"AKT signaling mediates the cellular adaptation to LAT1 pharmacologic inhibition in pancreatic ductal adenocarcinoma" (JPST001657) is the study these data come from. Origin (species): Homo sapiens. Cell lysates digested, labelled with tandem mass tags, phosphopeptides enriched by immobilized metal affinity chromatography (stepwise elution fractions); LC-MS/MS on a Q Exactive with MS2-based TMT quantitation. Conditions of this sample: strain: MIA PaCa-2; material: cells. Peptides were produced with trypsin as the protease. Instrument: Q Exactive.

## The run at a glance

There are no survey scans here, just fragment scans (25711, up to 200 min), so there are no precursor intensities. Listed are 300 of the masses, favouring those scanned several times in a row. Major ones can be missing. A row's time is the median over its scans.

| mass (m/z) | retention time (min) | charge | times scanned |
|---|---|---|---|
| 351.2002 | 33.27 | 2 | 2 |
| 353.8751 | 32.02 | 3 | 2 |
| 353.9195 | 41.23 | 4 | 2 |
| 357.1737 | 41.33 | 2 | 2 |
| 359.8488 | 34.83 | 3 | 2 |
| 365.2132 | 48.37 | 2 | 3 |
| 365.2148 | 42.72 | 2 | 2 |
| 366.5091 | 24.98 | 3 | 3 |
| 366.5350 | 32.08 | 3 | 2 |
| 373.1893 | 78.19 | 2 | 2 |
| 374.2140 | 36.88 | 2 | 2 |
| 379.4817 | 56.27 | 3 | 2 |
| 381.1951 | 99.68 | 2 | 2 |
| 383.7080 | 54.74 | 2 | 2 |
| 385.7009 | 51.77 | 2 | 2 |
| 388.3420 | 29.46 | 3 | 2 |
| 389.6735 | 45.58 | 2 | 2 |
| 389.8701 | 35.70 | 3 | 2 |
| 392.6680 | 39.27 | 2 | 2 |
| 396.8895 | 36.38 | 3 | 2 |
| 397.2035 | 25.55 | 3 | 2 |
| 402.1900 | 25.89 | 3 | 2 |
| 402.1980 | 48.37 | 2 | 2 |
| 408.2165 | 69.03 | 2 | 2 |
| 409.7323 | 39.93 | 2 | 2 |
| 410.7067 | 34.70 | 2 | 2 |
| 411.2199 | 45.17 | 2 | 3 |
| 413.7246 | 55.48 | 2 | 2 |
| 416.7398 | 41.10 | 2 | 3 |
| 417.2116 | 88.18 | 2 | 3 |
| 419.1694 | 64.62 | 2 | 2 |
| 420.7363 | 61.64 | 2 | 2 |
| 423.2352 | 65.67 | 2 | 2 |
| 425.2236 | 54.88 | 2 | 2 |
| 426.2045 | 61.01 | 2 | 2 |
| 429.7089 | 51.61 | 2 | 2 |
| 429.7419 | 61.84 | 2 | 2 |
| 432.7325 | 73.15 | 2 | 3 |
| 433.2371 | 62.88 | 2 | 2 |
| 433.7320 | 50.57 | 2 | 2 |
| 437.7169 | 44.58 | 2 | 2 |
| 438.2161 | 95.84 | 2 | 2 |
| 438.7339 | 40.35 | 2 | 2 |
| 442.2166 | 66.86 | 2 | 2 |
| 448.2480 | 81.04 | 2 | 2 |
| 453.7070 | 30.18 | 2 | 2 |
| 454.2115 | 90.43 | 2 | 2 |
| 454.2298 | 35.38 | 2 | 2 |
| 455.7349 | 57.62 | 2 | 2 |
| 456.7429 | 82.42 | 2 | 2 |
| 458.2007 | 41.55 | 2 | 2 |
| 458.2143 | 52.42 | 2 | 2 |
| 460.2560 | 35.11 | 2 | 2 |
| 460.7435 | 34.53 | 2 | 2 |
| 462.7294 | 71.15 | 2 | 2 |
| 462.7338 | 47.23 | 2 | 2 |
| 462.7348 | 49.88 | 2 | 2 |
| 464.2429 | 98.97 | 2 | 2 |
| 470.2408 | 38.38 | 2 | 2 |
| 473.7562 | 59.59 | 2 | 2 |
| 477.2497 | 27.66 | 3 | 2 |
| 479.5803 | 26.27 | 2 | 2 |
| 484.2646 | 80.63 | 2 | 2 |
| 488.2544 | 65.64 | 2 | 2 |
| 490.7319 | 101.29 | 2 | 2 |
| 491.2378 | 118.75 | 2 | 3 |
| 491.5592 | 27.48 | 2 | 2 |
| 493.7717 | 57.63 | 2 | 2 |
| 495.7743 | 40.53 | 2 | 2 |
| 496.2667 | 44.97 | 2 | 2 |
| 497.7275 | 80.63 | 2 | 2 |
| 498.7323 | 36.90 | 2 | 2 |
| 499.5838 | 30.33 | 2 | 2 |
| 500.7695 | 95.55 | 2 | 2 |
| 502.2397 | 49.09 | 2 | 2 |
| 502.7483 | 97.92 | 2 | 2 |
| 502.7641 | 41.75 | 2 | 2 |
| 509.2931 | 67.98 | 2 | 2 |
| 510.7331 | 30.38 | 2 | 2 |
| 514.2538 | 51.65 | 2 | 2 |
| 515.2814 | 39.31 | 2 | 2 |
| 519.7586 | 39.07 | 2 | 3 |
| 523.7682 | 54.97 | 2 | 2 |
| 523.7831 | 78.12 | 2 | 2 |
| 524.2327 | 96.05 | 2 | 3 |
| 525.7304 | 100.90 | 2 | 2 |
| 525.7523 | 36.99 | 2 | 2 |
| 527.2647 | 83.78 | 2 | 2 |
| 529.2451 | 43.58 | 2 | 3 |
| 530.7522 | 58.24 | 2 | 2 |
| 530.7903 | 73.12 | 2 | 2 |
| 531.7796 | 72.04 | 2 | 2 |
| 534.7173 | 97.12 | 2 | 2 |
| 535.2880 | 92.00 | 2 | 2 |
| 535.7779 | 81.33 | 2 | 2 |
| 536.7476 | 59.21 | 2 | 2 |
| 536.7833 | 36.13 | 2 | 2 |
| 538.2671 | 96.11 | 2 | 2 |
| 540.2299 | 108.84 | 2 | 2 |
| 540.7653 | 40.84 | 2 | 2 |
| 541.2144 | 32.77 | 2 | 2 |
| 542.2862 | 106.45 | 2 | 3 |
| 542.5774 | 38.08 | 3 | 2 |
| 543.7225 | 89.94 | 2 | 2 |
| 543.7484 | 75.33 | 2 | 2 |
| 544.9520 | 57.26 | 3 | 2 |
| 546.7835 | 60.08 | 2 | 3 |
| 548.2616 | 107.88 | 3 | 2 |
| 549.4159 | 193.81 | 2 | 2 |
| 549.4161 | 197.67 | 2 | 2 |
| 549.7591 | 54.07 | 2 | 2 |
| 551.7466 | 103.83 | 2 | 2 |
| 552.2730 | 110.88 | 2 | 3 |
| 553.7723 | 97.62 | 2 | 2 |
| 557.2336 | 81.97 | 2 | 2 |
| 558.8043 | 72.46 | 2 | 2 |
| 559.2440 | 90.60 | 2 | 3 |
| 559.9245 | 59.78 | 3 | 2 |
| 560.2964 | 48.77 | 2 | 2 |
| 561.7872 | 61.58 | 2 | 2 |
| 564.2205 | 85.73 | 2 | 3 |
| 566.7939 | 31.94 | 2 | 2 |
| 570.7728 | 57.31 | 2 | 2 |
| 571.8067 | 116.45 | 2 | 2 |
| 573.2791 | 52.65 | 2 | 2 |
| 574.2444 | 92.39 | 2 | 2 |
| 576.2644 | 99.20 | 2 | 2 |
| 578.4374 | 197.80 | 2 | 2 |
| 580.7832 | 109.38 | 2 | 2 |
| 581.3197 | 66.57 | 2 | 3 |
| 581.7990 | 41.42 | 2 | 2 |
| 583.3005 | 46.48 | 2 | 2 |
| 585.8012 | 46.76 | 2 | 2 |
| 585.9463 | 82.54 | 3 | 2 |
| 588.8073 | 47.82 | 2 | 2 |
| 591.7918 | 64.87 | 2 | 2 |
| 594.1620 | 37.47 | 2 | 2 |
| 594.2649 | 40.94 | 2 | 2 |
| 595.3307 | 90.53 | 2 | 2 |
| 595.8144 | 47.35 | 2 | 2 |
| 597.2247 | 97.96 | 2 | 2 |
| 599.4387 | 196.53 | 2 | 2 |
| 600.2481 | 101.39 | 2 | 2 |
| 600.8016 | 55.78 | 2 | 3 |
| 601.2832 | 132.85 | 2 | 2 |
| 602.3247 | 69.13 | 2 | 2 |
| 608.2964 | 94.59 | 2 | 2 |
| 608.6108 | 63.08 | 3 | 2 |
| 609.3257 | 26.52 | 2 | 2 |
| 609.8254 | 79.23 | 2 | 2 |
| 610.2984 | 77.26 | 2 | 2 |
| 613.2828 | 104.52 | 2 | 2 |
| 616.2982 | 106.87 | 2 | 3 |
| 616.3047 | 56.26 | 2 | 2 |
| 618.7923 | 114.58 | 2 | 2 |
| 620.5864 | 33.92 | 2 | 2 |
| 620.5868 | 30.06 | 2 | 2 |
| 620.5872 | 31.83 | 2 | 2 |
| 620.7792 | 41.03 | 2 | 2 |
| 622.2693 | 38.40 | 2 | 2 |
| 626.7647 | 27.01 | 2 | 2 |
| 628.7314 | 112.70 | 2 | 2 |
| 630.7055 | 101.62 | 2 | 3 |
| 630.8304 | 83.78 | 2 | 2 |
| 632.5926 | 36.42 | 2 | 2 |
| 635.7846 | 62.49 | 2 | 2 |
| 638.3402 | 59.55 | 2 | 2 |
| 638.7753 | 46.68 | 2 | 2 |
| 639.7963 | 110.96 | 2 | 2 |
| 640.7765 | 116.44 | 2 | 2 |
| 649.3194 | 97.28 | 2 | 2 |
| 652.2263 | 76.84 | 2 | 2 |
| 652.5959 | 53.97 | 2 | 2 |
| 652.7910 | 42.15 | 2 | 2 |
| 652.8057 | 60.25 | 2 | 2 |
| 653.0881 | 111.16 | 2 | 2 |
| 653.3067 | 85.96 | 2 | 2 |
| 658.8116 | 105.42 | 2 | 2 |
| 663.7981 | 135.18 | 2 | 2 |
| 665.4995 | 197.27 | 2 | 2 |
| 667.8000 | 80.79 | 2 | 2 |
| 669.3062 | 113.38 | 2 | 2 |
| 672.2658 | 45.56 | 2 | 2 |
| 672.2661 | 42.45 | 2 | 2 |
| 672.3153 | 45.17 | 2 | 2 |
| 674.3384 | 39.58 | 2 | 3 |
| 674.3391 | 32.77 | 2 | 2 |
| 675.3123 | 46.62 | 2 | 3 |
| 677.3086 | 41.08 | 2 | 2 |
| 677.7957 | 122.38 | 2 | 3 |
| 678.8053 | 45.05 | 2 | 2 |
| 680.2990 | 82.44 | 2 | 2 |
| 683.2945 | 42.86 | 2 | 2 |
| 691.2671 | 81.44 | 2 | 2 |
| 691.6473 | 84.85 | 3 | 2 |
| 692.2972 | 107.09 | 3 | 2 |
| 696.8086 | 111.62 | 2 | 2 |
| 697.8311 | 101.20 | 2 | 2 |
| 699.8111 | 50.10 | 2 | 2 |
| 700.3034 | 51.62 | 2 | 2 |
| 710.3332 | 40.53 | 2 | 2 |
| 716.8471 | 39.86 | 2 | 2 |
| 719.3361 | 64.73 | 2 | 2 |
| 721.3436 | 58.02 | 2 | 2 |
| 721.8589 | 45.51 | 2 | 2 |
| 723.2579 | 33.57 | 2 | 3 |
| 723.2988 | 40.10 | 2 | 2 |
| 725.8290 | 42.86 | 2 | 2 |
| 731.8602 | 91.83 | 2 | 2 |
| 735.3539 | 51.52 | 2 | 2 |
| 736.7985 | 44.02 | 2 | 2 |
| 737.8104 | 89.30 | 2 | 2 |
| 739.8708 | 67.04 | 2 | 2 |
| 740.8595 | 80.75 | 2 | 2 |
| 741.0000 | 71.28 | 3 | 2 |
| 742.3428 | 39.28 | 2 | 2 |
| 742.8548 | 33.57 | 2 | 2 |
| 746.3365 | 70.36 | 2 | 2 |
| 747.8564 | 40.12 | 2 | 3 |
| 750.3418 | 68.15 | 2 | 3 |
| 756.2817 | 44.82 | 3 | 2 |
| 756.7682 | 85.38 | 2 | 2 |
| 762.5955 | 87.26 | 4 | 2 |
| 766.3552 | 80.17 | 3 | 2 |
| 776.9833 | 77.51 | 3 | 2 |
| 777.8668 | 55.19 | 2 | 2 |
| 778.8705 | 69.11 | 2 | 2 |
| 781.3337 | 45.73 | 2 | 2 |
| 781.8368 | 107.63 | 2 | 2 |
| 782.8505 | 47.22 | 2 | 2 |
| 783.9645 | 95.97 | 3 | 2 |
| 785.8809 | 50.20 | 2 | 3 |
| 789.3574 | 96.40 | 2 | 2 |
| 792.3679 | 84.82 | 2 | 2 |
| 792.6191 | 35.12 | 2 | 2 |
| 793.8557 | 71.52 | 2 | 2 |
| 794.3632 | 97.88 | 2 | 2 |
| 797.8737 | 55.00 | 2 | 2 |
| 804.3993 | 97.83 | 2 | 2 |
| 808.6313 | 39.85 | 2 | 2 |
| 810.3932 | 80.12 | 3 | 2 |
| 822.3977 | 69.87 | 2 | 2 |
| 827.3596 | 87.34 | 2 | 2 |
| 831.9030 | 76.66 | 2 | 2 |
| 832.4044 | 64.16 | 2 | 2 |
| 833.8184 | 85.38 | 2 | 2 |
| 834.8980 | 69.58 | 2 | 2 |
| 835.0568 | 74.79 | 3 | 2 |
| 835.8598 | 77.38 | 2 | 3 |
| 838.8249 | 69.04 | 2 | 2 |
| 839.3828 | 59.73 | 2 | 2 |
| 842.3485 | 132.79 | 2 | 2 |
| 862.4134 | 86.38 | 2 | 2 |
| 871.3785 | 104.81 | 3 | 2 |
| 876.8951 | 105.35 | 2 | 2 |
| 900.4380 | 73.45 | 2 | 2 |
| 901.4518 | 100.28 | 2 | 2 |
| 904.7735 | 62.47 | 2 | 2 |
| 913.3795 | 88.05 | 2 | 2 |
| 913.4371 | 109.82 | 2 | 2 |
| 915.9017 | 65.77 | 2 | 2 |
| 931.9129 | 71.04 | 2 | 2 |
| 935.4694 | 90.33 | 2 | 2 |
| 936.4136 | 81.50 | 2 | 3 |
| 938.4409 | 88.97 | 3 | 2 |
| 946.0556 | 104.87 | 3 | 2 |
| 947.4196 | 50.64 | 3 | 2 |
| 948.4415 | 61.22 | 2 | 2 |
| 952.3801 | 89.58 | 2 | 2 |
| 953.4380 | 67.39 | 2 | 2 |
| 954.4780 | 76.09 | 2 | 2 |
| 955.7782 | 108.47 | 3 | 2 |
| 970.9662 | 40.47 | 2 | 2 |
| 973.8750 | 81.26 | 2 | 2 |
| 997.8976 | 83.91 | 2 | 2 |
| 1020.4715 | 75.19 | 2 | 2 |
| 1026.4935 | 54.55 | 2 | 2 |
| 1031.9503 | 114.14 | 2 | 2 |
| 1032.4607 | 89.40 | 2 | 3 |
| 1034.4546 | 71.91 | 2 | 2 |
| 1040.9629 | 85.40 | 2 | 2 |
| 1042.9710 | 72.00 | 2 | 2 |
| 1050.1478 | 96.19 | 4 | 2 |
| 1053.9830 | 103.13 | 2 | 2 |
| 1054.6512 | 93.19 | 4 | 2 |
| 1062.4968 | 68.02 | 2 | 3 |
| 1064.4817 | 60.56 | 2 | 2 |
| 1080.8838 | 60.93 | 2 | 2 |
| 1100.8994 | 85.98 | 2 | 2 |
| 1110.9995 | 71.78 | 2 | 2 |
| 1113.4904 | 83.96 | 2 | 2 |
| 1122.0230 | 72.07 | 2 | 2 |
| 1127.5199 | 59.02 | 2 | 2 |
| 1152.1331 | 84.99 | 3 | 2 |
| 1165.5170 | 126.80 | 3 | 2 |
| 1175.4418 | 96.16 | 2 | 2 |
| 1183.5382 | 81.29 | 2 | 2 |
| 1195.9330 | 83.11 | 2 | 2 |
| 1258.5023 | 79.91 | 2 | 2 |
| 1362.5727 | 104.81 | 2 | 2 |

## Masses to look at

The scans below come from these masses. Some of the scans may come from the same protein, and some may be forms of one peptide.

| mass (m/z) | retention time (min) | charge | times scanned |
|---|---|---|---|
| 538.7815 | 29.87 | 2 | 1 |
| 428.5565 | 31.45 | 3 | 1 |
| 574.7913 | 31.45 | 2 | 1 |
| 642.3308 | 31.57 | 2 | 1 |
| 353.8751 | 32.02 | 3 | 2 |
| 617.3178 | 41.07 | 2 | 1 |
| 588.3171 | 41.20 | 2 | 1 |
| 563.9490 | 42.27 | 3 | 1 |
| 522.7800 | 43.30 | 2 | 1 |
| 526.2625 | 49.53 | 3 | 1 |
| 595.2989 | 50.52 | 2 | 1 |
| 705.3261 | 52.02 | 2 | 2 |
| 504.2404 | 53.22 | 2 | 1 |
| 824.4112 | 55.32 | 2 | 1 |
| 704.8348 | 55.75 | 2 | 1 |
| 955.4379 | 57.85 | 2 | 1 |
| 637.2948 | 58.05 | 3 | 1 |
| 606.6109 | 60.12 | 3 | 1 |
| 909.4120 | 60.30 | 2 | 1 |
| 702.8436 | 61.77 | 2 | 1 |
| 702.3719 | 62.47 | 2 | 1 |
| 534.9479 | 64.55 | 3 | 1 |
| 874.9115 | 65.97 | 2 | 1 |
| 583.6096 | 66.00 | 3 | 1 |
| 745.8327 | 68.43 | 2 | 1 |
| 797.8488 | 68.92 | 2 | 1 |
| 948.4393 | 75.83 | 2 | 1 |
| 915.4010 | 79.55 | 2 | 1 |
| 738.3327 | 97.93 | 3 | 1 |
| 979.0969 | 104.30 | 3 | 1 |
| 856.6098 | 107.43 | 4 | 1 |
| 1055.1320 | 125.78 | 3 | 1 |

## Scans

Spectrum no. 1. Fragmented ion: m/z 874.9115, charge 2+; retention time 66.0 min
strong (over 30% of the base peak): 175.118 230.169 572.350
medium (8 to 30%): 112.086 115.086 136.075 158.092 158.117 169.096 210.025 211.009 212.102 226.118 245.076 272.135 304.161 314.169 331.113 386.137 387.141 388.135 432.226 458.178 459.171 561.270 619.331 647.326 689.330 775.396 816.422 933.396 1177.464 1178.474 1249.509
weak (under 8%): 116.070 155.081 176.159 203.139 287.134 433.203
Matches: {"[TMT6plex]-SDEQEDEDAIVNR": "99%"}
From: Limb region 1 protein homolog (LMBR1, Q8WVP7)
Annotated peaks: y1 175.12, tag ion 230.17, y5 572.35, y1-NH3 158.09, b2 432.23, b3 561.27, R-NH3 immonium 112.09, y7 816.42, y2-NH3 272.14, b4 689.33, b8 1177.46, b6 933.40

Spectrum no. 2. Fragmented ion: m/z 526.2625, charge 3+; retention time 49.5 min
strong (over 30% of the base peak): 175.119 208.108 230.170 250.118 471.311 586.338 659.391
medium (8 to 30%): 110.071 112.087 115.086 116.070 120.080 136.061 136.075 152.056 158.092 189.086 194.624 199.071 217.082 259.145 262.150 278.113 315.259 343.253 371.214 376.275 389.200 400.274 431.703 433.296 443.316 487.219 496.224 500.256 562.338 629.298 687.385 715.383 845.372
Matches: {"[TMT6plex]-LGADESEEEGRR": "99%"}
From: Nardilysin (NRDC, O43847)
Annotated peaks: b4 586.34, y1 175.12, tag ion 230.17, b3 471.31, b2 400.27, b5 715.38, R-NH3 immonium 112.09, y1-NH3 158.09, y3 2+ 194.62, y5-NH3 629.30, b1 343.25, y3-NH3 371.21, y8 2+ 496.22, internal ES 217.08, a1 315.26, y4 2+ 259.15, a5 687.39, y7 2+ 431.70, internal ES-H2O 199.07, y4-NH3 500.26, a3 443.32, internal ES-CO 189.09, y7-NH3 845.37, y8-H2O 2+ 487.22

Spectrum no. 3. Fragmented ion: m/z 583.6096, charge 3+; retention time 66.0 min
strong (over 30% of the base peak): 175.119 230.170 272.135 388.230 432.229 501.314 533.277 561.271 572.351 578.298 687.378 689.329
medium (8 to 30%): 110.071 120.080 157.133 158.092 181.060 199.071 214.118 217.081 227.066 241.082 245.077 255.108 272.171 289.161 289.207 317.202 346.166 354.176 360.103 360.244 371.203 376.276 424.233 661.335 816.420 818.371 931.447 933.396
The same neutral mass as scan 1, at another charge and at about the same time. The peaks in common include scan 1's b2, b3, b4, b6, y1, y5 and y7.
Matches: {"[TMT6plex]-SDEQEDEDAIVNR": "99%"}
From: Limb region 1 protein homolog (LMBR1, Q8WVP7)
Annotated peaks: b2 432.23, b3 561.27, y1 175.12, y3 388.23, y5 572.35, b4 689.33, y6 687.38, y4 501.31, tag ion 230.17, y2-NH3 272.14, a3 533.28, internal DE 245.08, y2 289.16, internal DE-H2O 227.07, a4 661.34, b6 933.40, y1-NH3 158.09, internal DE-CO 217.08, y7 816.42, y3-NH3 371.20, b5 818.37, internal DED 360.10, y8 931.45, b1 317.20, internal VN 214.12, a1 289.21

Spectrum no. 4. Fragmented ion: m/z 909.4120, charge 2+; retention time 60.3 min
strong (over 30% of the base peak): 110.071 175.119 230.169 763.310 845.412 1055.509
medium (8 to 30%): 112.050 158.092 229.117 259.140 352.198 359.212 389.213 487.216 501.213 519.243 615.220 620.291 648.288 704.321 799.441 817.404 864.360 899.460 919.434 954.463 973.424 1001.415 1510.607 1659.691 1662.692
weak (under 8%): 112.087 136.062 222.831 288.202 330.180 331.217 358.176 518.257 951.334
Matches: {"[TMT6plex]-EC[Carbamidomethyl]EDTHLGEEVDR": "99%"}
From: Nardilysin (NRDC, O43847)
Annotated peaks: y1 175.12, tag ion 230.17, b4 763.31, H immonium 110.07, y9 1055.51, b5 864.36, y1-NH3 158.09, a6 973.42, b1 359.21, b6 2+ 501.21, y6 704.32, y7 817.40, b6 1001.42, b3 648.29, y8 954.46, y3 389.21, a3 620.29, internal THL 352.20, b2 519.24, internal EV 229.12, a1 331.22, y4 518.26, R-NH3 immonium 112.09

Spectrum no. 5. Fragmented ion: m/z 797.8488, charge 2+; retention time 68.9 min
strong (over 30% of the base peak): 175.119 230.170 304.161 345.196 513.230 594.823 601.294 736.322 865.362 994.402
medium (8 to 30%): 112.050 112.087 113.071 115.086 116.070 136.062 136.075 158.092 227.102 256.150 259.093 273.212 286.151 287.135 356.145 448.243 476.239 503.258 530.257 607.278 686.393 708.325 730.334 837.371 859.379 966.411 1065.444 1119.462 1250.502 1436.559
Matches: {"[TMT6plex]-DMMEEEAPEER": "99%"}
From: GON-4-like protein (GON4L, Q3T8J9)
Annotated peaks: y1 175.12, y2 304.16, tag ion 230.17, y5 601.29, b1 345.20, b5 865.36, b6 994.40, b4 736.32, y4-NH3 513.23, b3 607.28, b2 476.24, internal PE 227.10, y1-NH3 158.09, y10 1250.50, b7 1065.44, y4 530.26, R-NH3 immonium 112.09, a5 837.37, a6 966.41, a4 708.33, internal EE 259.09, internal PEE 356.15, y7 859.38, y2-NH3 287.14, a2 448.24, y6 730.33, y9 1119.46, y2-H2O 286.15

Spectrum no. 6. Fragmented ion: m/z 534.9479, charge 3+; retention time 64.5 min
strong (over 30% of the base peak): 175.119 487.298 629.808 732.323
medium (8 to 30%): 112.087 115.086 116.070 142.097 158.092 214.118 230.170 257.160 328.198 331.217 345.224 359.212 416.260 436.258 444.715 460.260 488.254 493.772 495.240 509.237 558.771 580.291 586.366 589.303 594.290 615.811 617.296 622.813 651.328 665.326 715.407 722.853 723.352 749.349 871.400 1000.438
Matches: {"[TMT6plex]-EEEDREVAAAVR": "99%"}
From: E3 ubiquitin-protein ligase ZNF598 (ZNF598, Q86UK7)
Annotated peaks: y1 175.12, y5 487.30, b9 2+ 629.81, b4 732.32, y6 586.37, b2 488.25, b8 2+ 594.29, y1-NH3 158.09, y8 2+ 436.26, y7 715.41, b10 2+ 665.33, tag ion 230.17, y4 416.26, b3 617.30, R-NH3 immonium 112.09, b1 359.21, y9 2+ 493.77, b7 2+ 558.77, y2-NH3 257.16, b6-NH3 1000.44, a3 589.30, b6 2+ 509.24, b5-NH3 871.40, b5 2+ 444.72, y3 345.22, y3-NH3 328.20, y11 2+ 622.81, a2 460.26, a1 331.22, internal AAA 214.12

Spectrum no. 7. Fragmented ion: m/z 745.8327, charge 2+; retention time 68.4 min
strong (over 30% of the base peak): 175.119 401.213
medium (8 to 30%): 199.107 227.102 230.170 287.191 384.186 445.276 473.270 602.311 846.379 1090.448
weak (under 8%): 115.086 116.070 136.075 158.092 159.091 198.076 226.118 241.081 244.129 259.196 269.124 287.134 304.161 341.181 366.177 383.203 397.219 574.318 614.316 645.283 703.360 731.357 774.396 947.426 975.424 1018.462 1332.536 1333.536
Matches: {"[TMT6plex]-GWEEDEDPER": "99%"}
From: U4/U6.U5 tri-snRNP-associated protein 1 (SART1, O43290)
Annotated peaks: y3 401.21, y1 175.12, b7 1090.45, tag ion 230.17, b5 846.38, y3-NH3 384.19, b1 287.19, b3 602.31, internal PE 227.10, a2 445.28, internal PE-CO 199.11, b2 473.27, y5 645.28, y1-NH3 158.09, y2-NH3 287.13, W immonium 159.09, b6 975.42, a1 259.20, b4 731.36, a4 703.36, y2 304.16, y3-H2O 383.20, a3 574.32, a6 947.43

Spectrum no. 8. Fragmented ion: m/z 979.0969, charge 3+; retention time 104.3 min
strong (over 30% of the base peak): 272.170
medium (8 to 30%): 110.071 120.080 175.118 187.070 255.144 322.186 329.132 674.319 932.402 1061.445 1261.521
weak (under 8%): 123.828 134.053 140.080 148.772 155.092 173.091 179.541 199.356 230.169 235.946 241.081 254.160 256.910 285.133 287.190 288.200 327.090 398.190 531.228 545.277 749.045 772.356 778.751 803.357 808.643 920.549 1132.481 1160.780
Matches: {"[TMT6plex]-GEEEEEEAEFGEEDLFHQQGDPR": "90%"}
From: Lamin-B2 (LMNB2, Q03252)
Annotated peaks: y2 272.17, y1 175.12, b6 932.40, H immonium 110.07, F immonium 120.08, b9 1261.52, b4 674.32, b7 1061.45, y2-NH3 255.14, internal GE 187.07, b8 1132.48, b5 803.36, tag ion 230.17, internal FH 285.13, y2-H2O 254.16, b3 545.28, b1 287.19

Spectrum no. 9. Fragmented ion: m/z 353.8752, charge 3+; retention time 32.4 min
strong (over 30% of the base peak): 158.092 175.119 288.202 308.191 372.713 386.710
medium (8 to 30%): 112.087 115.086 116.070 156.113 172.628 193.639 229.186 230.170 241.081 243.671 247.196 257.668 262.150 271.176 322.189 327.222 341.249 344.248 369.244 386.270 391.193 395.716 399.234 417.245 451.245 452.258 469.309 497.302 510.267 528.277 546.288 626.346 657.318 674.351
Matches: {"[TMT6plex]-REGAEIR": "65%"}
From: Glutaminase liver isoform, mitochondrial (GLS2, Q9UI32) (or a close relative), if the peptide is right
Annotated peaks: y1 175.12, y2 288.20, y1-NH3 158.09, b5 2+ 386.71, tag ion 230.17, R-NH3 immonium 112.09, b4 2+ 322.19, y3-H2O 399.23, y3 417.25, b2-H2O 497.30, b1 386.27, y6-NH3 657.32, y6 674.35, y2-NH3 271.18, b1 2+ 193.64, b4-NH3 626.35, y5-NH3 528.28

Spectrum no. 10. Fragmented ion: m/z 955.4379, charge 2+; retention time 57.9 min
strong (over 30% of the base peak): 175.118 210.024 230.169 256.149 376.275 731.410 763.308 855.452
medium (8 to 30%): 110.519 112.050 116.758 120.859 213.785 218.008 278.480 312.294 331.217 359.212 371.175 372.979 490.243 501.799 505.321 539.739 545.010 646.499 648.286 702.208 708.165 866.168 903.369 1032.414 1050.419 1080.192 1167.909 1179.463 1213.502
Matches: {"[TMT6plex]-EC[Carbamidomethyl]EDASEEPEEK[TMT6plex]": "99%"}
From: Large neutral amino acids transporter small subunit 4 (SLC43A2, Q8N370)
Annotated peaks: tag ion 230.17, y4 731.41, b4 763.31, y1 376.28, b7 1050.42, b1 359.21, a1 331.22, b3 648.29, y2 505.32, b8 1179.46, b6-H2O 903.37, b7-H2O 1032.41

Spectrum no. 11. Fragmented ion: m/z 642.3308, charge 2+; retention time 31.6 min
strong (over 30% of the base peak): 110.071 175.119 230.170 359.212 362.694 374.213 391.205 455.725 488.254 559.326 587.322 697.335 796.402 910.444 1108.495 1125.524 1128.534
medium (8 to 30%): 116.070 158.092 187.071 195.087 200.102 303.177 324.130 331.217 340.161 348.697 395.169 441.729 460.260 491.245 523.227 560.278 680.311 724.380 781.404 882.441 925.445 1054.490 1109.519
Matches: {"[TMT6plex]-EEVHGEAQR": "99%"}
From: Proteasome adapter and scaffold protein ECM29 (ECPAS, Q5VYK3)
Annotated peaks: b3 587.32, b2 488.25, H immonium 110.07, y1 175.12, tag ion 230.17, y3 374.21, b4 2+ 362.69, b1 359.21, b5 2+ 391.21, b6 2+ 455.73, b6 910.44, y6 697.34, y7 796.40, a3 559.33, b4 724.38, y8 925.45, y5 560.28, a2 460.26, internal HG 195.09, a1 331.22, y1-NH3 158.09, internal HGE 324.13, b7 2+ 491.25, internal AQ 200.10, y6-NH3 680.31, internal HGEA 395.17, b5 781.40, y2 303.18, internal GE 187.07

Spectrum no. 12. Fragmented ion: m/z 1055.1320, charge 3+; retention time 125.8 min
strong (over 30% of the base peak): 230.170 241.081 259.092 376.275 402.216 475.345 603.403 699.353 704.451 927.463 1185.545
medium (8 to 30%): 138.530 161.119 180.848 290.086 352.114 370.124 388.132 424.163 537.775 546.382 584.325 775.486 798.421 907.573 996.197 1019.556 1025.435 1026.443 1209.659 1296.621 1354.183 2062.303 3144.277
Matches: {"[TMT6plex]-GDLS[Phospho]DVEEEEEEEMDVDEATGAVK[TMT6plex]": "99%"}
From: Paired amphipathic helix protein Sin3a (SIN3A, Q96ST3)
Annotated peaks: y1 376.28, b5-H3PO4 699.35, y2 475.35, internal EE-H2O 241.08, b7-H3PO4 927.46, b9-H3PO4 1185.55, y5 704.45, y4 603.40, internal EE 259.09, tag ion 230.17, b2 402.22, b6-H3PO4 798.42, y6 775.49, internal EEE-H2O 370.12, y3 546.38, y8 1019.56, b7 M+1 1026.44, b7 1025.44, b4-H3PO4 584.33, internal EEE 388.13

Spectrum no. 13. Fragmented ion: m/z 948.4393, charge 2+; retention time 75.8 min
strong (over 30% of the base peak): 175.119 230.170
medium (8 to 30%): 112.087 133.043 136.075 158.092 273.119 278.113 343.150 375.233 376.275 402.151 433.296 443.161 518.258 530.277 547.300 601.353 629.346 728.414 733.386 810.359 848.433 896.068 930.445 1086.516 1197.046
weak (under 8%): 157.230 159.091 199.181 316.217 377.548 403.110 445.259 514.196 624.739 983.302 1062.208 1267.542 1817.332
Matches: {"[TMT6plex]-NEGVVGGEDYEEVDR": "60%"}
From: E3 ubiquitin-protein ligase ZNF598 (ZNF598, Q86UK7), if the peptide is right
Annotated peaks: y1 175.12, tag ion 230.17, Y immonium 136.08, b4 629.35, b3 530.28, y1-NH3 158.09, b5 728.41, y6 810.36, b9 1086.52, y2-NH3 273.12, y4 518.26, a4 601.35, R-NH3 immonium 112.09, y11 1267.54, a2 445.26, a1 316.22

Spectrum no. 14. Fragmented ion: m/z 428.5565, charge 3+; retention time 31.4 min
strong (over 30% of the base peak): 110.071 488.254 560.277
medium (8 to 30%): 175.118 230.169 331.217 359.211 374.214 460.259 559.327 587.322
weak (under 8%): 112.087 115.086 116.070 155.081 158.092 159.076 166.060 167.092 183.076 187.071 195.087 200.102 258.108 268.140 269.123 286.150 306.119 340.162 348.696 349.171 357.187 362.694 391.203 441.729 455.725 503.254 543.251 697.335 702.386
The same neutral mass as scan 11, at another charge and at about the same time. The peaks in common include scan 11's b3, b4 2+, b5 2+, b6 2+, y1, y3, y5 and y6.
Matches: {"[TMT6plex]-EEVHGEAQR": "99%"}
From: Proteasome adapter and scaffold protein ECM29 (ECPAS, Q5VYK3)
Annotated peaks: H immonium 110.07, b2 488.25, y5 560.28, b1 359.21, b3 587.32, a2 460.26, y1 175.12, a3 559.33, y3 374.21, a1 331.22, tag ion 230.17, y6 2+ 349.17, internal AQ 200.10, y6 697.34, y4 503.25, b4 2+ 362.69, y1-NH3 158.09, internal GE 187.07, R-NH3 immonium 112.09, y2-NH3 286.15, internal HG 195.09, b6 2+ 455.73, b5 2+ 391.20, internal GEA 258.11, y3-NH3 357.19, internal GE-CO 159.08, y5-NH3 543.25, internal HG-CO 167.09

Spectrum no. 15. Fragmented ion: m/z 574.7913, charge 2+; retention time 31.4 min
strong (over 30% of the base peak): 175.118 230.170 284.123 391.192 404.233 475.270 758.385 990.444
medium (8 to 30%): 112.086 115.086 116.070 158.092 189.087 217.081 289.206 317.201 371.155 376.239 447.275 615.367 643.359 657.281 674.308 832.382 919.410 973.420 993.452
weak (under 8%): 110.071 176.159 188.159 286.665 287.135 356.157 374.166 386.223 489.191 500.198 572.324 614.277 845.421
Matches: {"[TMT6plex]-SSAPADSER": "99%"}
From: G patch domain-containing protein 8 (GPATCH8, Q9UKJ3)
Annotated peaks: y1 175.12, y3 391.19, b3 475.27, b6 758.39, tag ion 230.17, b2 404.23, internal PAD 284.12, a3 447.28, y1-NH3 158.09, b1 317.20, b5 643.36, y6 674.31, y6-NH3 657.28, R-NH3 immonium 112.09, internal SE 217.08, a1 289.21, internal PADS 371.16, a2 376.24, a5 615.37, y8 832.38, internal SE-CO 189.09, b7 845.42, y3-NH3 374.17, internal PADSE 500.20, y2-NH3 287.14, b4 572.32, b2-H2O 386.22, y4-NH3 489.19

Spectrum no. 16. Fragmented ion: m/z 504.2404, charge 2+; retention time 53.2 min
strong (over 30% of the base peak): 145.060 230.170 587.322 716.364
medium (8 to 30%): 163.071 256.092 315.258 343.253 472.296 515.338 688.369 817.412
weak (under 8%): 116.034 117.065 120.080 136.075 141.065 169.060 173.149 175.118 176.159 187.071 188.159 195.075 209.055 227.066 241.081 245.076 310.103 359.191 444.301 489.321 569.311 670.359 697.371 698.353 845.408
Matches: {"[TMT6plex]-IEDEEGS": "80%", "[TMT6plex]-LEDEEGS": "15%"}
The sequence fits with Ile and with Leu.
From: Proliferating cell nuclear antigen (PCNA, P12004) (or a close relative)
Annotated peaks (best match): b3 587.32, y2-H2O 145.06, tag ion 230.17, b4 716.36, a4 688.37, b1 343.25, b2 472.30, a1 315.26, y2 163.07, a5 817.41, a2 444.30, b5 845.41, b3-H2O 569.31, internal EG-H2O 169.06, b4-H2O 698.35, internal ED 245.08, internal EG 187.07, internal ED-H2O 227.07

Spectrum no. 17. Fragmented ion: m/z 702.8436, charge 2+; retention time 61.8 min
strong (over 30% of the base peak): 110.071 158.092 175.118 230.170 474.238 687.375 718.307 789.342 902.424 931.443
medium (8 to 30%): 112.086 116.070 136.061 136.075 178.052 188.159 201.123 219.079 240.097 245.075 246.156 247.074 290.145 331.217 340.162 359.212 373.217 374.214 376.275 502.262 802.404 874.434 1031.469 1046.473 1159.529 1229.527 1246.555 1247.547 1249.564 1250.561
Matches: {"[TMT6plex]-EDEDALEQAR": "99%"}
From: Bromodomain-containing protein 4 (BRD4, O60885)
Annotated peaks: b4 718.31, y1 175.12, b5 789.34, y6 687.38, tag ion 230.17, y1-NH3 158.09, b6 902.42, y8 931.44, b2 474.24, b7 1031.47, a1 331.22, y3 374.21, R-NH3 immonium 112.09, b1 359.21, a6 874.43, y2 246.16, y9 1046.47, y7 802.40, b8 1159.53, internal DE 245.08

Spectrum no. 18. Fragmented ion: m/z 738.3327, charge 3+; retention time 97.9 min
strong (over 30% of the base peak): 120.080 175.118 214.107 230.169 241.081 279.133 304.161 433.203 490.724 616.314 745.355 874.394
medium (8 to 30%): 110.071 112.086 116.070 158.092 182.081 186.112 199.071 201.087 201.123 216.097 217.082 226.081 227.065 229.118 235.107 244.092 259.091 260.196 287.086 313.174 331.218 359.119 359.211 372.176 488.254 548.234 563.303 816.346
Matches: {"[TMT6plex]-EEQEELMDFERDEER": "99%"}
From: U4/U6.U5 tri-snRNP-associated protein 1 (SART1, O43290)
Annotated peaks: y1 175.12, F immonium 120.08, b5 874.39, y2 304.16, tag ion 230.17, y7 2+ 490.72, internal EE-H2O 241.08, b4 745.36, b3 616.31, y3 433.20, b2 488.25, internal EE 259.09, y4 548.23, y1-NH3 158.09, b1 359.21, a1 331.22, y6-NH3 816.35, R-NH3 immonium 112.09, internal EEL 372.18

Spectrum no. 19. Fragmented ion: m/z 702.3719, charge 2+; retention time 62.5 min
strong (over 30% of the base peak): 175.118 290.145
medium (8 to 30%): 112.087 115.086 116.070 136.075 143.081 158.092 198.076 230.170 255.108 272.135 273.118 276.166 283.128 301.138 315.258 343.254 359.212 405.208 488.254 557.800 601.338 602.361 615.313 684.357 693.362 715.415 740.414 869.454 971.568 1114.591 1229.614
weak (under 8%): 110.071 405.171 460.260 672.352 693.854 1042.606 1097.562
Matches: {"[TMT6plex]-EELRELN[Deamidated]DR": "99%"}
From: Lamin-B2 (LMNB2, Q03252) (or a close relative)
Annotated peaks: y1 175.12, y2 290.15, tag ion 230.17, b7 2+ 557.80, b7 1114.59, y1-NH3 158.09, y2-H2O 272.14, b2 488.25, b8 2+ 615.31, b1 359.21, b5-NH3 869.45, precursor-H2O 2+ 693.36, R-NH3 immonium 112.09, b4-NH3 740.41, b3 601.34, b8 1229.61, y2-NH3 273.12, precursor-NH3 2+ 693.85, b7-NH3 1097.56, y3 405.17, a2 460.26

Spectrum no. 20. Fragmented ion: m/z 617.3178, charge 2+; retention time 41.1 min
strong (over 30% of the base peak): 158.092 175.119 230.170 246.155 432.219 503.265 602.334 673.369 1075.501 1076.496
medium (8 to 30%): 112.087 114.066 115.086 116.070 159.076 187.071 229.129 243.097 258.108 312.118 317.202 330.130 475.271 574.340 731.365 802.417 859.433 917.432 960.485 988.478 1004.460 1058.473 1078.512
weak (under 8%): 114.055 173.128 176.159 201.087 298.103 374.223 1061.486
Matches: {"[TMT6plex]-SGEVAEGEAR": "99%"}
From: E3 SUMO-protein ligase CBX4 (CBX4, O00257)
Annotated peaks: y1 175.12, y2 246.16, b3 503.27, tag ion 230.17, y1-NH3 158.09, b5 673.37, b4 602.33, y4 432.22, b6 802.42, b7 859.43, a4 574.34, y2-NH3 229.13, internal GE 187.07, b8 988.48, R-NH3 immonium 112.09, y7 731.37, a3 475.27, y9 917.43, b1 317.20, internal GE-CO 159.08, internal AEG 258.11, a8 960.49, b2 374.22, internal AE 201.09

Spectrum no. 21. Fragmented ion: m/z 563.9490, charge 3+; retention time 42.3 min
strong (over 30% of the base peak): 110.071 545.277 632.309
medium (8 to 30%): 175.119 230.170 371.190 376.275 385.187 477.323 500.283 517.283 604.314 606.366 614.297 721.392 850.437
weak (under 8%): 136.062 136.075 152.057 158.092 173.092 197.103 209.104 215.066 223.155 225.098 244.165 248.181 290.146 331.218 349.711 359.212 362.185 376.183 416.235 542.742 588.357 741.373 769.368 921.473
Matches: {"[TMT6plex]-EGESHAEN[Deamidated]ETK[TMT6plex]": "99%"}
From: Caveolae-associated protein 2 (CAVIN2, O95810)
Annotated peaks: H immonium 110.07, b4 632.31, b3 545.28, tag ion 230.17, a4 604.31, b5 2+ 385.19, y1 376.28, b4-H2O 614.30, y2 477.32, y3 606.37, y4 721.39, a3 517.28, y5 850.44, b1 359.21, y6 921.47, b2 416.24, internal SH-CO 197.10, y3-H2O 588.36, b5-H2O 2+ 376.18, a5 741.37, internal SH 225.10, b8 2+ 542.74, internal HA 209.10, a1 331.22, b5 769.37

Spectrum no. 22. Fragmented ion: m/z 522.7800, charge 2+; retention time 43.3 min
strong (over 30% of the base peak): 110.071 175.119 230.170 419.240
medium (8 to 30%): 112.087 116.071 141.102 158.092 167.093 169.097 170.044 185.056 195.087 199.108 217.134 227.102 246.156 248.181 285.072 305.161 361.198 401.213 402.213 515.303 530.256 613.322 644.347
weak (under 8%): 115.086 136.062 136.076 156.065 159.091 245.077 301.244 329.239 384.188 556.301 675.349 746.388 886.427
Matches: {"[TMT6plex]-VADEPER": "90%"}
From: MAP/microtubule affinity-regulating kinase 4 (MARK4, Q96L34)
Annotated peaks: y1 175.12, tag ion 230.17, b3 515.30, y1-NH3 158.09, y3 401.21, R-NH3 immonium 112.09, y4 530.26, b4 644.35, y3-NH3 384.19, b1 329.24, a1 301.24

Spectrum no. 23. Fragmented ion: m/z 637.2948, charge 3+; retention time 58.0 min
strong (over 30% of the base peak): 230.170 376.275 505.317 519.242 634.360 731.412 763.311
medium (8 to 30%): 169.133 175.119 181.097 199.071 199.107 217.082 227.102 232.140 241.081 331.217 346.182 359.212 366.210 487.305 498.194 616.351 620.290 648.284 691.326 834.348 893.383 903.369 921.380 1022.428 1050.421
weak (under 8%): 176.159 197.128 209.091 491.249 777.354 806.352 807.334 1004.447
The same neutral mass as scan 10, in a different charge state and at about the same time. The peaks in common include that scan's b1, b3, b4, b7, y1, y2 and y4.
Matches: {"[TMT6plex]-EC[Carbamidomethyl]EDASEEPEEK[TMT6plex]": "99%"}
From: Large neutral amino acids transporter small subunit 4 (SLC43A2, Q8N370)
Annotated peaks: b4 763.31, y4 731.41, y2 505.32, y3 634.36, y1 376.28, tag ion 230.17, b2 519.24, internal EP-CO 199.11, b5 834.35, b1 359.21, b6 921.38, b6-H2O 903.37, internal EP 227.10, b3 648.28, y4 2+ 366.21, b7 1050.42, y3-H2O 616.35, internal SE 217.08, internal SE-H2O 199.07, a1 331.22, a3 620.29, a6 893.38, a7 1022.43, y2-H2O 487.31, internal EP-H2O 209.09, a2 491.25, a5 806.35

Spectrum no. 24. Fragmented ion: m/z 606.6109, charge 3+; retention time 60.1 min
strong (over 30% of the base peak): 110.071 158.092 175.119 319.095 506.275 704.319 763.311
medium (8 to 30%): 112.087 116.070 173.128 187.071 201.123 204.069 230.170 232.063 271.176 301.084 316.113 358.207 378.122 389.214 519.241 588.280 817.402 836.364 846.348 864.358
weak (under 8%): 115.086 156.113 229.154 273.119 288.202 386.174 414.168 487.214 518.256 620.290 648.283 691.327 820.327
The same neutral mass as scan 4, in a different charge state and at about the same time. The peaks in common include scan 4's b3, b4, b5, y1, y3, y4, y6 and y7.
Matches: {"[TMT6plex]-EC[Carbamidomethyl]EDTHLGEEVDR": "99%"}
From: Nardilysin (NRDC, O43847)
Annotated peaks: H immonium 110.07, y1 175.12, b4 763.31, y1-NH3 158.09, y6 704.32, y7 817.40, b5 864.36, tag ion 230.17, b5-H2O 846.35, internal GEE 316.11, R-NH3 immonium 112.09, a5 836.36, y3 389.21, b2 519.24, internal GE 187.07, b3 648.28, y4 518.26, y2-NH3 273.12, a3 620.29

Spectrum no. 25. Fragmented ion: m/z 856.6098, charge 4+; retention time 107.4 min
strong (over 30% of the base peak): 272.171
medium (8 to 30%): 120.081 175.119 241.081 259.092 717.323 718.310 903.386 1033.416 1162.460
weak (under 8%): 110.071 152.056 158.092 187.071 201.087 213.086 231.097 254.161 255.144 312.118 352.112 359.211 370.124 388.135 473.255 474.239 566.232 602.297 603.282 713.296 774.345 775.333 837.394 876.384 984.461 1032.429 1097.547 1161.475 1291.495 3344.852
Matches: {"[TMT6plex]-ENEN[Deamidated]GEEEEEEAEFGEEDLFHQQGDPR picked at isotope +1": "75%", "[TMT6plex]-EN[Deamidated]ENGEEEEEEAEFGEEDLFHQQGDPR picked at isotope +1": "15%"}
From: Lamin-B2 (LMNB2, Q03252)
Annotated peaks (best match): y2 272.17, internal EE-H2O 241.08, y1 175.12, internal EE 259.09, F immonium 120.08, b4 717.32, b6 903.39, b7 1032.43, b5 774.35, b3 602.30, internal EA 201.09, H immonium 110.07, internal EEE-H2O 370.12, b1 359.21, y2-NH3 255.14, y1-NH3 158.09, b2 473.26, internal GE 187.07, internal EEE 388.14, internal EE-CO 231.10, internal DP 213.09, y2-H2O 254.16, y9 1097.55, b8 1161.48, y8 984.46, y7 837.39

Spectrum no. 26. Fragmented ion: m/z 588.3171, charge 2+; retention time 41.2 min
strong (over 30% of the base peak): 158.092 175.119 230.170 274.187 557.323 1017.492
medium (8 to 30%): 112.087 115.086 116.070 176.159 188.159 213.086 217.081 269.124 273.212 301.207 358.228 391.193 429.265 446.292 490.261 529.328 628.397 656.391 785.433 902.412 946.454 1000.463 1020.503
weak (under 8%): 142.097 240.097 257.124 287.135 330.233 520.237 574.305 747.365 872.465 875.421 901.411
Matches: {"[TMT6plex]-AQQVESER": "99%"}
From: Protein CIP2A (CIP2A, Q8TCG1)
Annotated peaks: y1 175.12, tag ion 230.17, b3 557.32, y1-NH3 158.09, b2 429.27, b1 301.21, y3 391.19, b4 656.39, b5 785.43, a1 273.21, a3 529.33, R-NH3 immonium 112.09, a4 628.40, internal ES 217.08, internal QQ 257.12, y2-NH3 287.14, y7 875.42, y4 520.24, y6 747.37, b6 872.47

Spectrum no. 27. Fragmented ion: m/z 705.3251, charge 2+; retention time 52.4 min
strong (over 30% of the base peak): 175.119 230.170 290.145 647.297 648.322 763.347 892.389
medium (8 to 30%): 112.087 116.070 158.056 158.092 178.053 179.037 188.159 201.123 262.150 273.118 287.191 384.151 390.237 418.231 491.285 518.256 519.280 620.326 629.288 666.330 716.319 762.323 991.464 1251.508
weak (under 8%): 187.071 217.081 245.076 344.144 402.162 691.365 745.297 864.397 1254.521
Matches: {"[TMT6plex]-GMTEN[Deamidated]EVEDR": "99%"}
From: Cullin-2 (CUL2, Q13617)
Annotated peaks: y1 175.12, y5 647.30, b5 763.35, y2 290.15, b6 892.39, tag ion 230.17, b4 648.32, y1-NH3 158.09, b1 287.19, y2-NH3 273.12, y5-H2O 629.29, b2 418.23, y4 518.26, y6 762.32, a2 390.24, R-NH3 immonium 112.09, b3 519.28, a4 620.33, b7 991.46, a3 491.29, internal EN[Deamidated]-CO 217.08, a6 864.40, y6-NH3 745.30, y3-NH3 402.16, internal EN[Deamidated] 245.08, internal N[Deamidated]EV 344.14

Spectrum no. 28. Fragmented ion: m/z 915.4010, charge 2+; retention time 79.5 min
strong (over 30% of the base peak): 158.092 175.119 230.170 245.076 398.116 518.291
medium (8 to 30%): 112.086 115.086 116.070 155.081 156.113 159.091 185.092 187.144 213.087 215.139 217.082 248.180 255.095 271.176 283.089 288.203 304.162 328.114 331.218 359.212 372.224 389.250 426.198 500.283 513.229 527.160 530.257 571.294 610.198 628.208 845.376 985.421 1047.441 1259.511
Matches: {"[TMT6plex]-EPDPDSDWEPEER": "99%"}
From: Neugrin (NGRN, Q9NPE2)
Annotated peaks: y1 175.12, tag ion 230.17, y1-NH3 158.09, a1 331.22, b1 359.21, b3 571.29, internal DPD 328.11, y4 530.26, y10 1259.51, y2 304.16, y6 845.38, W immonium 159.09, R-NH3 immonium 112.09, b7 985.42, y8 1047.44, y4-NH3 513.23

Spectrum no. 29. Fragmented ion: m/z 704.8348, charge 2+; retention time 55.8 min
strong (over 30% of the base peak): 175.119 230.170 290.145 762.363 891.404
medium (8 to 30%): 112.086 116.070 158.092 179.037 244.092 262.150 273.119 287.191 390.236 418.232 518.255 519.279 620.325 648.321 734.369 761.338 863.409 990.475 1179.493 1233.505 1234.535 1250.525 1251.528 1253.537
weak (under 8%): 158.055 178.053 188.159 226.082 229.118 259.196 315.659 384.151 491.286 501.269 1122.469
Compared with scan 27, this peptide measures about 0.98 Da lighter. Shared peaks include scan 27's b1, b2, b3, b4, y1, y2 and y4. Moved by the same mass: that scan's b5 to 762.36, b6 to 891.40, b7 to 990.48, y6 to 761.34.
Matches: {"[TMT6plex]-GMTENEVEDR": "99%"}
From: Cullin-2 (CUL2, Q13617)
Annotated peaks: y1 175.12, b6 891.40, y2 290.15, b5 762.36, tag ion 230.17, b4 648.32, a6 863.41, b1 287.19, y1-NH3 158.09, b3 519.28, y4 518.26, b2 418.23, a2 390.24, y2-NH3 273.12, a4 620.33, y6 761.34, internal EN 244.09, b9 1234.54, a5 734.37, b7 990.48, R-NH3 immonium 112.09, a1 259.20, internal EN-H2O 226.08, b3-H2O 501.27, a3 491.29, y9 1122.47, internal EV 229.12

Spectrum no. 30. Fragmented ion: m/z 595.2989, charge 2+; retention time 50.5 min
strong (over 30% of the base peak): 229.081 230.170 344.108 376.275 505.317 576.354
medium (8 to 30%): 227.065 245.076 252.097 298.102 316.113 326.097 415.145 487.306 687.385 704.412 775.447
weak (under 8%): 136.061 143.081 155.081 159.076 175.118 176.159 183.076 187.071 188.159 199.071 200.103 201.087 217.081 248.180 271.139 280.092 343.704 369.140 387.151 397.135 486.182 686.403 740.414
Matches: {"[Acetyl]-GEDAAQAEK[TMT6plex]": "99%"}
From: Caveolae-associated protein 2 (CAVIN2, O95810)
Annotated peaks: b3 344.11, y3 576.35, b2 229.08, y1 376.28, y2 505.32, tag ion 230.17, internal ED 245.08, b4 415.15, a3 316.11, y4 704.41, y4-NH3 687.39, y5 775.45, internal ED-H2O 227.07, b3-H2O 326.10, y2-H2O 487.31, internal DA 187.07, internal AQ 200.10, y4-H2O 686.40, y4-H2O 2+ 343.70, a4 387.15, b5 486.18, b4-H2O 397.14, internal ED-CO 217.08, internal AAQ 271.14, internal DA-CO 159.08, internal AA 143.08, a2 201.09

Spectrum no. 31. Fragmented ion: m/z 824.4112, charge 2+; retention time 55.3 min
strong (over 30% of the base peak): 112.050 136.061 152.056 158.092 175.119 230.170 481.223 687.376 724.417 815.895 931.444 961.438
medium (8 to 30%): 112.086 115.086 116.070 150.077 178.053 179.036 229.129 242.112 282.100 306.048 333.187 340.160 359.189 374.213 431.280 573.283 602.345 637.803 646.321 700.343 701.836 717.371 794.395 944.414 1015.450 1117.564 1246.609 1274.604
Compared with scan 17, the neutral mass is about 243.14 Da heavier. Shared peaks include scan 17's y1, y3, y6 and y8. Shifted by that mass: that scan's b1 to 602.35 (b3 here), b2 to 717.37 (b4 here), b4 to 961.44 (b6 here), b7 to 1274.60 (b9 here).
Matches: {"[TMT6plex]-SREDEDALEQAR": "99%"}
From: Bromodomain-containing protein 4 (BRD4, O60885)
Annotated peaks: y1 175.12, y6 687.38, b6 961.44, precursor-NH3 2+ 815.90, b6 2+ 481.22, tag ion 230.17, y8 931.44, y1-NH3 158.09, b4 717.37, y3 374.21, b9 2+ 637.80, b6-NH3 944.41, b9 1274.60, b4-NH3 700.34, b7-NH3 1015.45, b10 2+ 701.84, a9 1246.61, b8 2+ 573.28, R-NH3 immonium 112.09, y2-NH3 229.13, b3 602.35

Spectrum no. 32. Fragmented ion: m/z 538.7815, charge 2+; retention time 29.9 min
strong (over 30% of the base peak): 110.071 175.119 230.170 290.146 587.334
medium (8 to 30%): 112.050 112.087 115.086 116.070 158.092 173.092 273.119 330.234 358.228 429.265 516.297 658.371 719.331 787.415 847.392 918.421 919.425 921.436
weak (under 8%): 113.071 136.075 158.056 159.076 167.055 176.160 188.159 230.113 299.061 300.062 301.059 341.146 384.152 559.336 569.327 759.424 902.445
Matches: {"[TMT6plex]-QASAAEDR": "99%"}
From: Lamin-B2 (LMNB2, Q03252)
Annotated peaks: y1 175.12, tag ion 230.17, b4 587.33, y2 290.15, b1 358.23, y1-NH3 158.09, b3 516.30, R-NH3 immonium 112.09, b5 658.37, a1 330.23, y2-NH3 273.12, b2 429.27, y7 719.33, b6 787.42, b4-H2O 569.33, internal ASA 230.11, a4 559.34, b7 902.45, a6 759.42, internal AS 159.08

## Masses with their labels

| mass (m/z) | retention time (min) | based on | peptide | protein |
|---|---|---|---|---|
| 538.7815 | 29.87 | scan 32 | [TMT6plex]-QASAAEDR | LMNB2 |
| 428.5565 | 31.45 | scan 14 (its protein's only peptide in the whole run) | [TMT6plex]-EEVHGEAQR | ECPAS (rests on one peptide) |
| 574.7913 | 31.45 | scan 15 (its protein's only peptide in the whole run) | [TMT6plex]-SSAPADSER | GPATCH8 (rests on one peptide) |
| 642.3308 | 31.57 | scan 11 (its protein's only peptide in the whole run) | [TMT6plex]-EEVHGEAQR | ECPAS (rests on one peptide) |
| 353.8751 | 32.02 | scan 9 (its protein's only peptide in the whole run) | [TMT6plex]-REGAEIR (uncertain) | GLS2 (or a close relative), if the peptide is right (rests on one peptide) |
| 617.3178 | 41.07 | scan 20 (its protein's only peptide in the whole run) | [TMT6plex]-SGEVAEGEAR | CBX4 (rests on one peptide) |
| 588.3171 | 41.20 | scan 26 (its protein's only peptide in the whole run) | [TMT6plex]-AQQVESER | CIP2A (rests on one peptide) |
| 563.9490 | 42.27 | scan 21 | [TMT6plex]-EGESHAEN[Deamidated]ETK[TMT6plex] | CAVIN2 |
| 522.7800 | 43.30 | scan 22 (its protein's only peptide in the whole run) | [TMT6plex]-VADEPER | MARK4 (rests on one peptide) |
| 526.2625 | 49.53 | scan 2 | [TMT6plex]-LGADESEEEGRR | NRDC |
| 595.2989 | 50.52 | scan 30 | [Acetyl]-GEDAAQAEK[TMT6plex] | CAVIN2 |
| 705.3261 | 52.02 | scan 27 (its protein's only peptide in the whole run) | [TMT6plex]-GMTEN[Deamidated]EVEDR | CUL2 (rests on one peptide) |
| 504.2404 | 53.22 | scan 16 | [TMT6plex]-IEDEEGS (I or L uncertain) | PCNA (or a close relative) |
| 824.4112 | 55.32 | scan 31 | [TMT6plex]-SREDEDALEQAR | BRD4 |
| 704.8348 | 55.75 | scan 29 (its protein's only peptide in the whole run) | [TMT6plex]-GMTENEVEDR | CUL2 (rests on one peptide) |
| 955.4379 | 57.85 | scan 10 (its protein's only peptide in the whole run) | [TMT6plex]-EC[Carbamidomethyl]EDASEEPEEK[TMT6plex] | SLC43A2 (rests on one peptide) |
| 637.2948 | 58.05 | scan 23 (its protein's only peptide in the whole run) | [TMT6plex]-EC[Carbamidomethyl]EDASEEPEEK[TMT6plex] | SLC43A2 (rests on one peptide) |
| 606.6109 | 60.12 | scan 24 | [TMT6plex]-EC[Carbamidomethyl]EDTHLGEEVDR | NRDC |
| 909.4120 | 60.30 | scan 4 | [TMT6plex]-EC[Carbamidomethyl]EDTHLGEEVDR | NRDC |
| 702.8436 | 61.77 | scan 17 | [TMT6plex]-EDEDALEQAR | BRD4 |
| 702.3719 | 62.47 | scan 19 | [TMT6plex]-EELRELN[Deamidated]DR | LMNB2 (or a close relative) |
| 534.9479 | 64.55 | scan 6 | [TMT6plex]-EEEDREVAAAVR | ZNF598 |
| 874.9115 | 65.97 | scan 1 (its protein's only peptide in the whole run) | [TMT6plex]-SDEQEDEDAIVNR | LMBR1 (rests on one peptide) |
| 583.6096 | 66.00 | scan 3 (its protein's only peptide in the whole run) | [TMT6plex]-SDEQEDEDAIVNR | LMBR1 (rests on one peptide) |
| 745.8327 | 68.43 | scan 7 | [TMT6plex]-GWEEDEDPER | SART1 |
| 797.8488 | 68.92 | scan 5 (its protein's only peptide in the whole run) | [TMT6plex]-DMMEEEAPEER | GON4L (rests on one peptide) |
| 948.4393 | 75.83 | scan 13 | [TMT6plex]-NEGVVGGEDYEEVDR (uncertain) | ZNF598, if the peptide is right |
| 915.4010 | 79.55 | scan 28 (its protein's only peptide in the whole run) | [TMT6plex]-EPDPDSDWEPEER | NGRN (rests on one peptide) |
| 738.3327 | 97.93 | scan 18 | [TMT6plex]-EEQEELMDFERDEER | SART1 |
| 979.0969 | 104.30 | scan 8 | [TMT6plex]-GEEEEEEAEFGEEDLFHQQGDPR | LMNB2 |
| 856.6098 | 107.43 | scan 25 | [TMT6plex]-ENEN[Deamidated]GEEEEEEAEFGEEDLFHQQGDPR picked at isotope +1 (uncertain) | LMNB2 |
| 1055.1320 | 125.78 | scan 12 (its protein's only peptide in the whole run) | [TMT6plex]-GDLS[Phospho]DVEEEEEEEMDVDEATGAVK[TMT6plex] | SIN3A (rests on one peptide) |

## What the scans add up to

- Scans 2, 4 and 24: 2 peptides of Nardilysin (NRDC, O43847). These scans cover residues 81-92 and 1026-1038 of its 1151 residues.
- Scans 7 and 18: 2 peptides of U4/U6.U5 tri-snRNP-associated protein 1 (SART1, O43290). These scans cover residues 538-547 and 576-590 of its 800 residues.
- Scans 8, 19, 25 and 32: 4 peptides of Lamin-B2 (LMNB2, Q03252). These scans cover residues 48-56, 327-334 and 585-611 of its 620 residues. 1 of the peptides could also come from a close relative.
- Scans 17 and 31: 2 peptides of Bromodomain-containing protein 4 (BRD4, O60885). These scans cover residues 1262-1273 of its 1362 residues.
- Scans 21 and 30: 2 peptides of Caveolae-associated protein 2 (CAVIN2, O95810). These scans cover residues 2-10 and 304-314 of its 425 residues.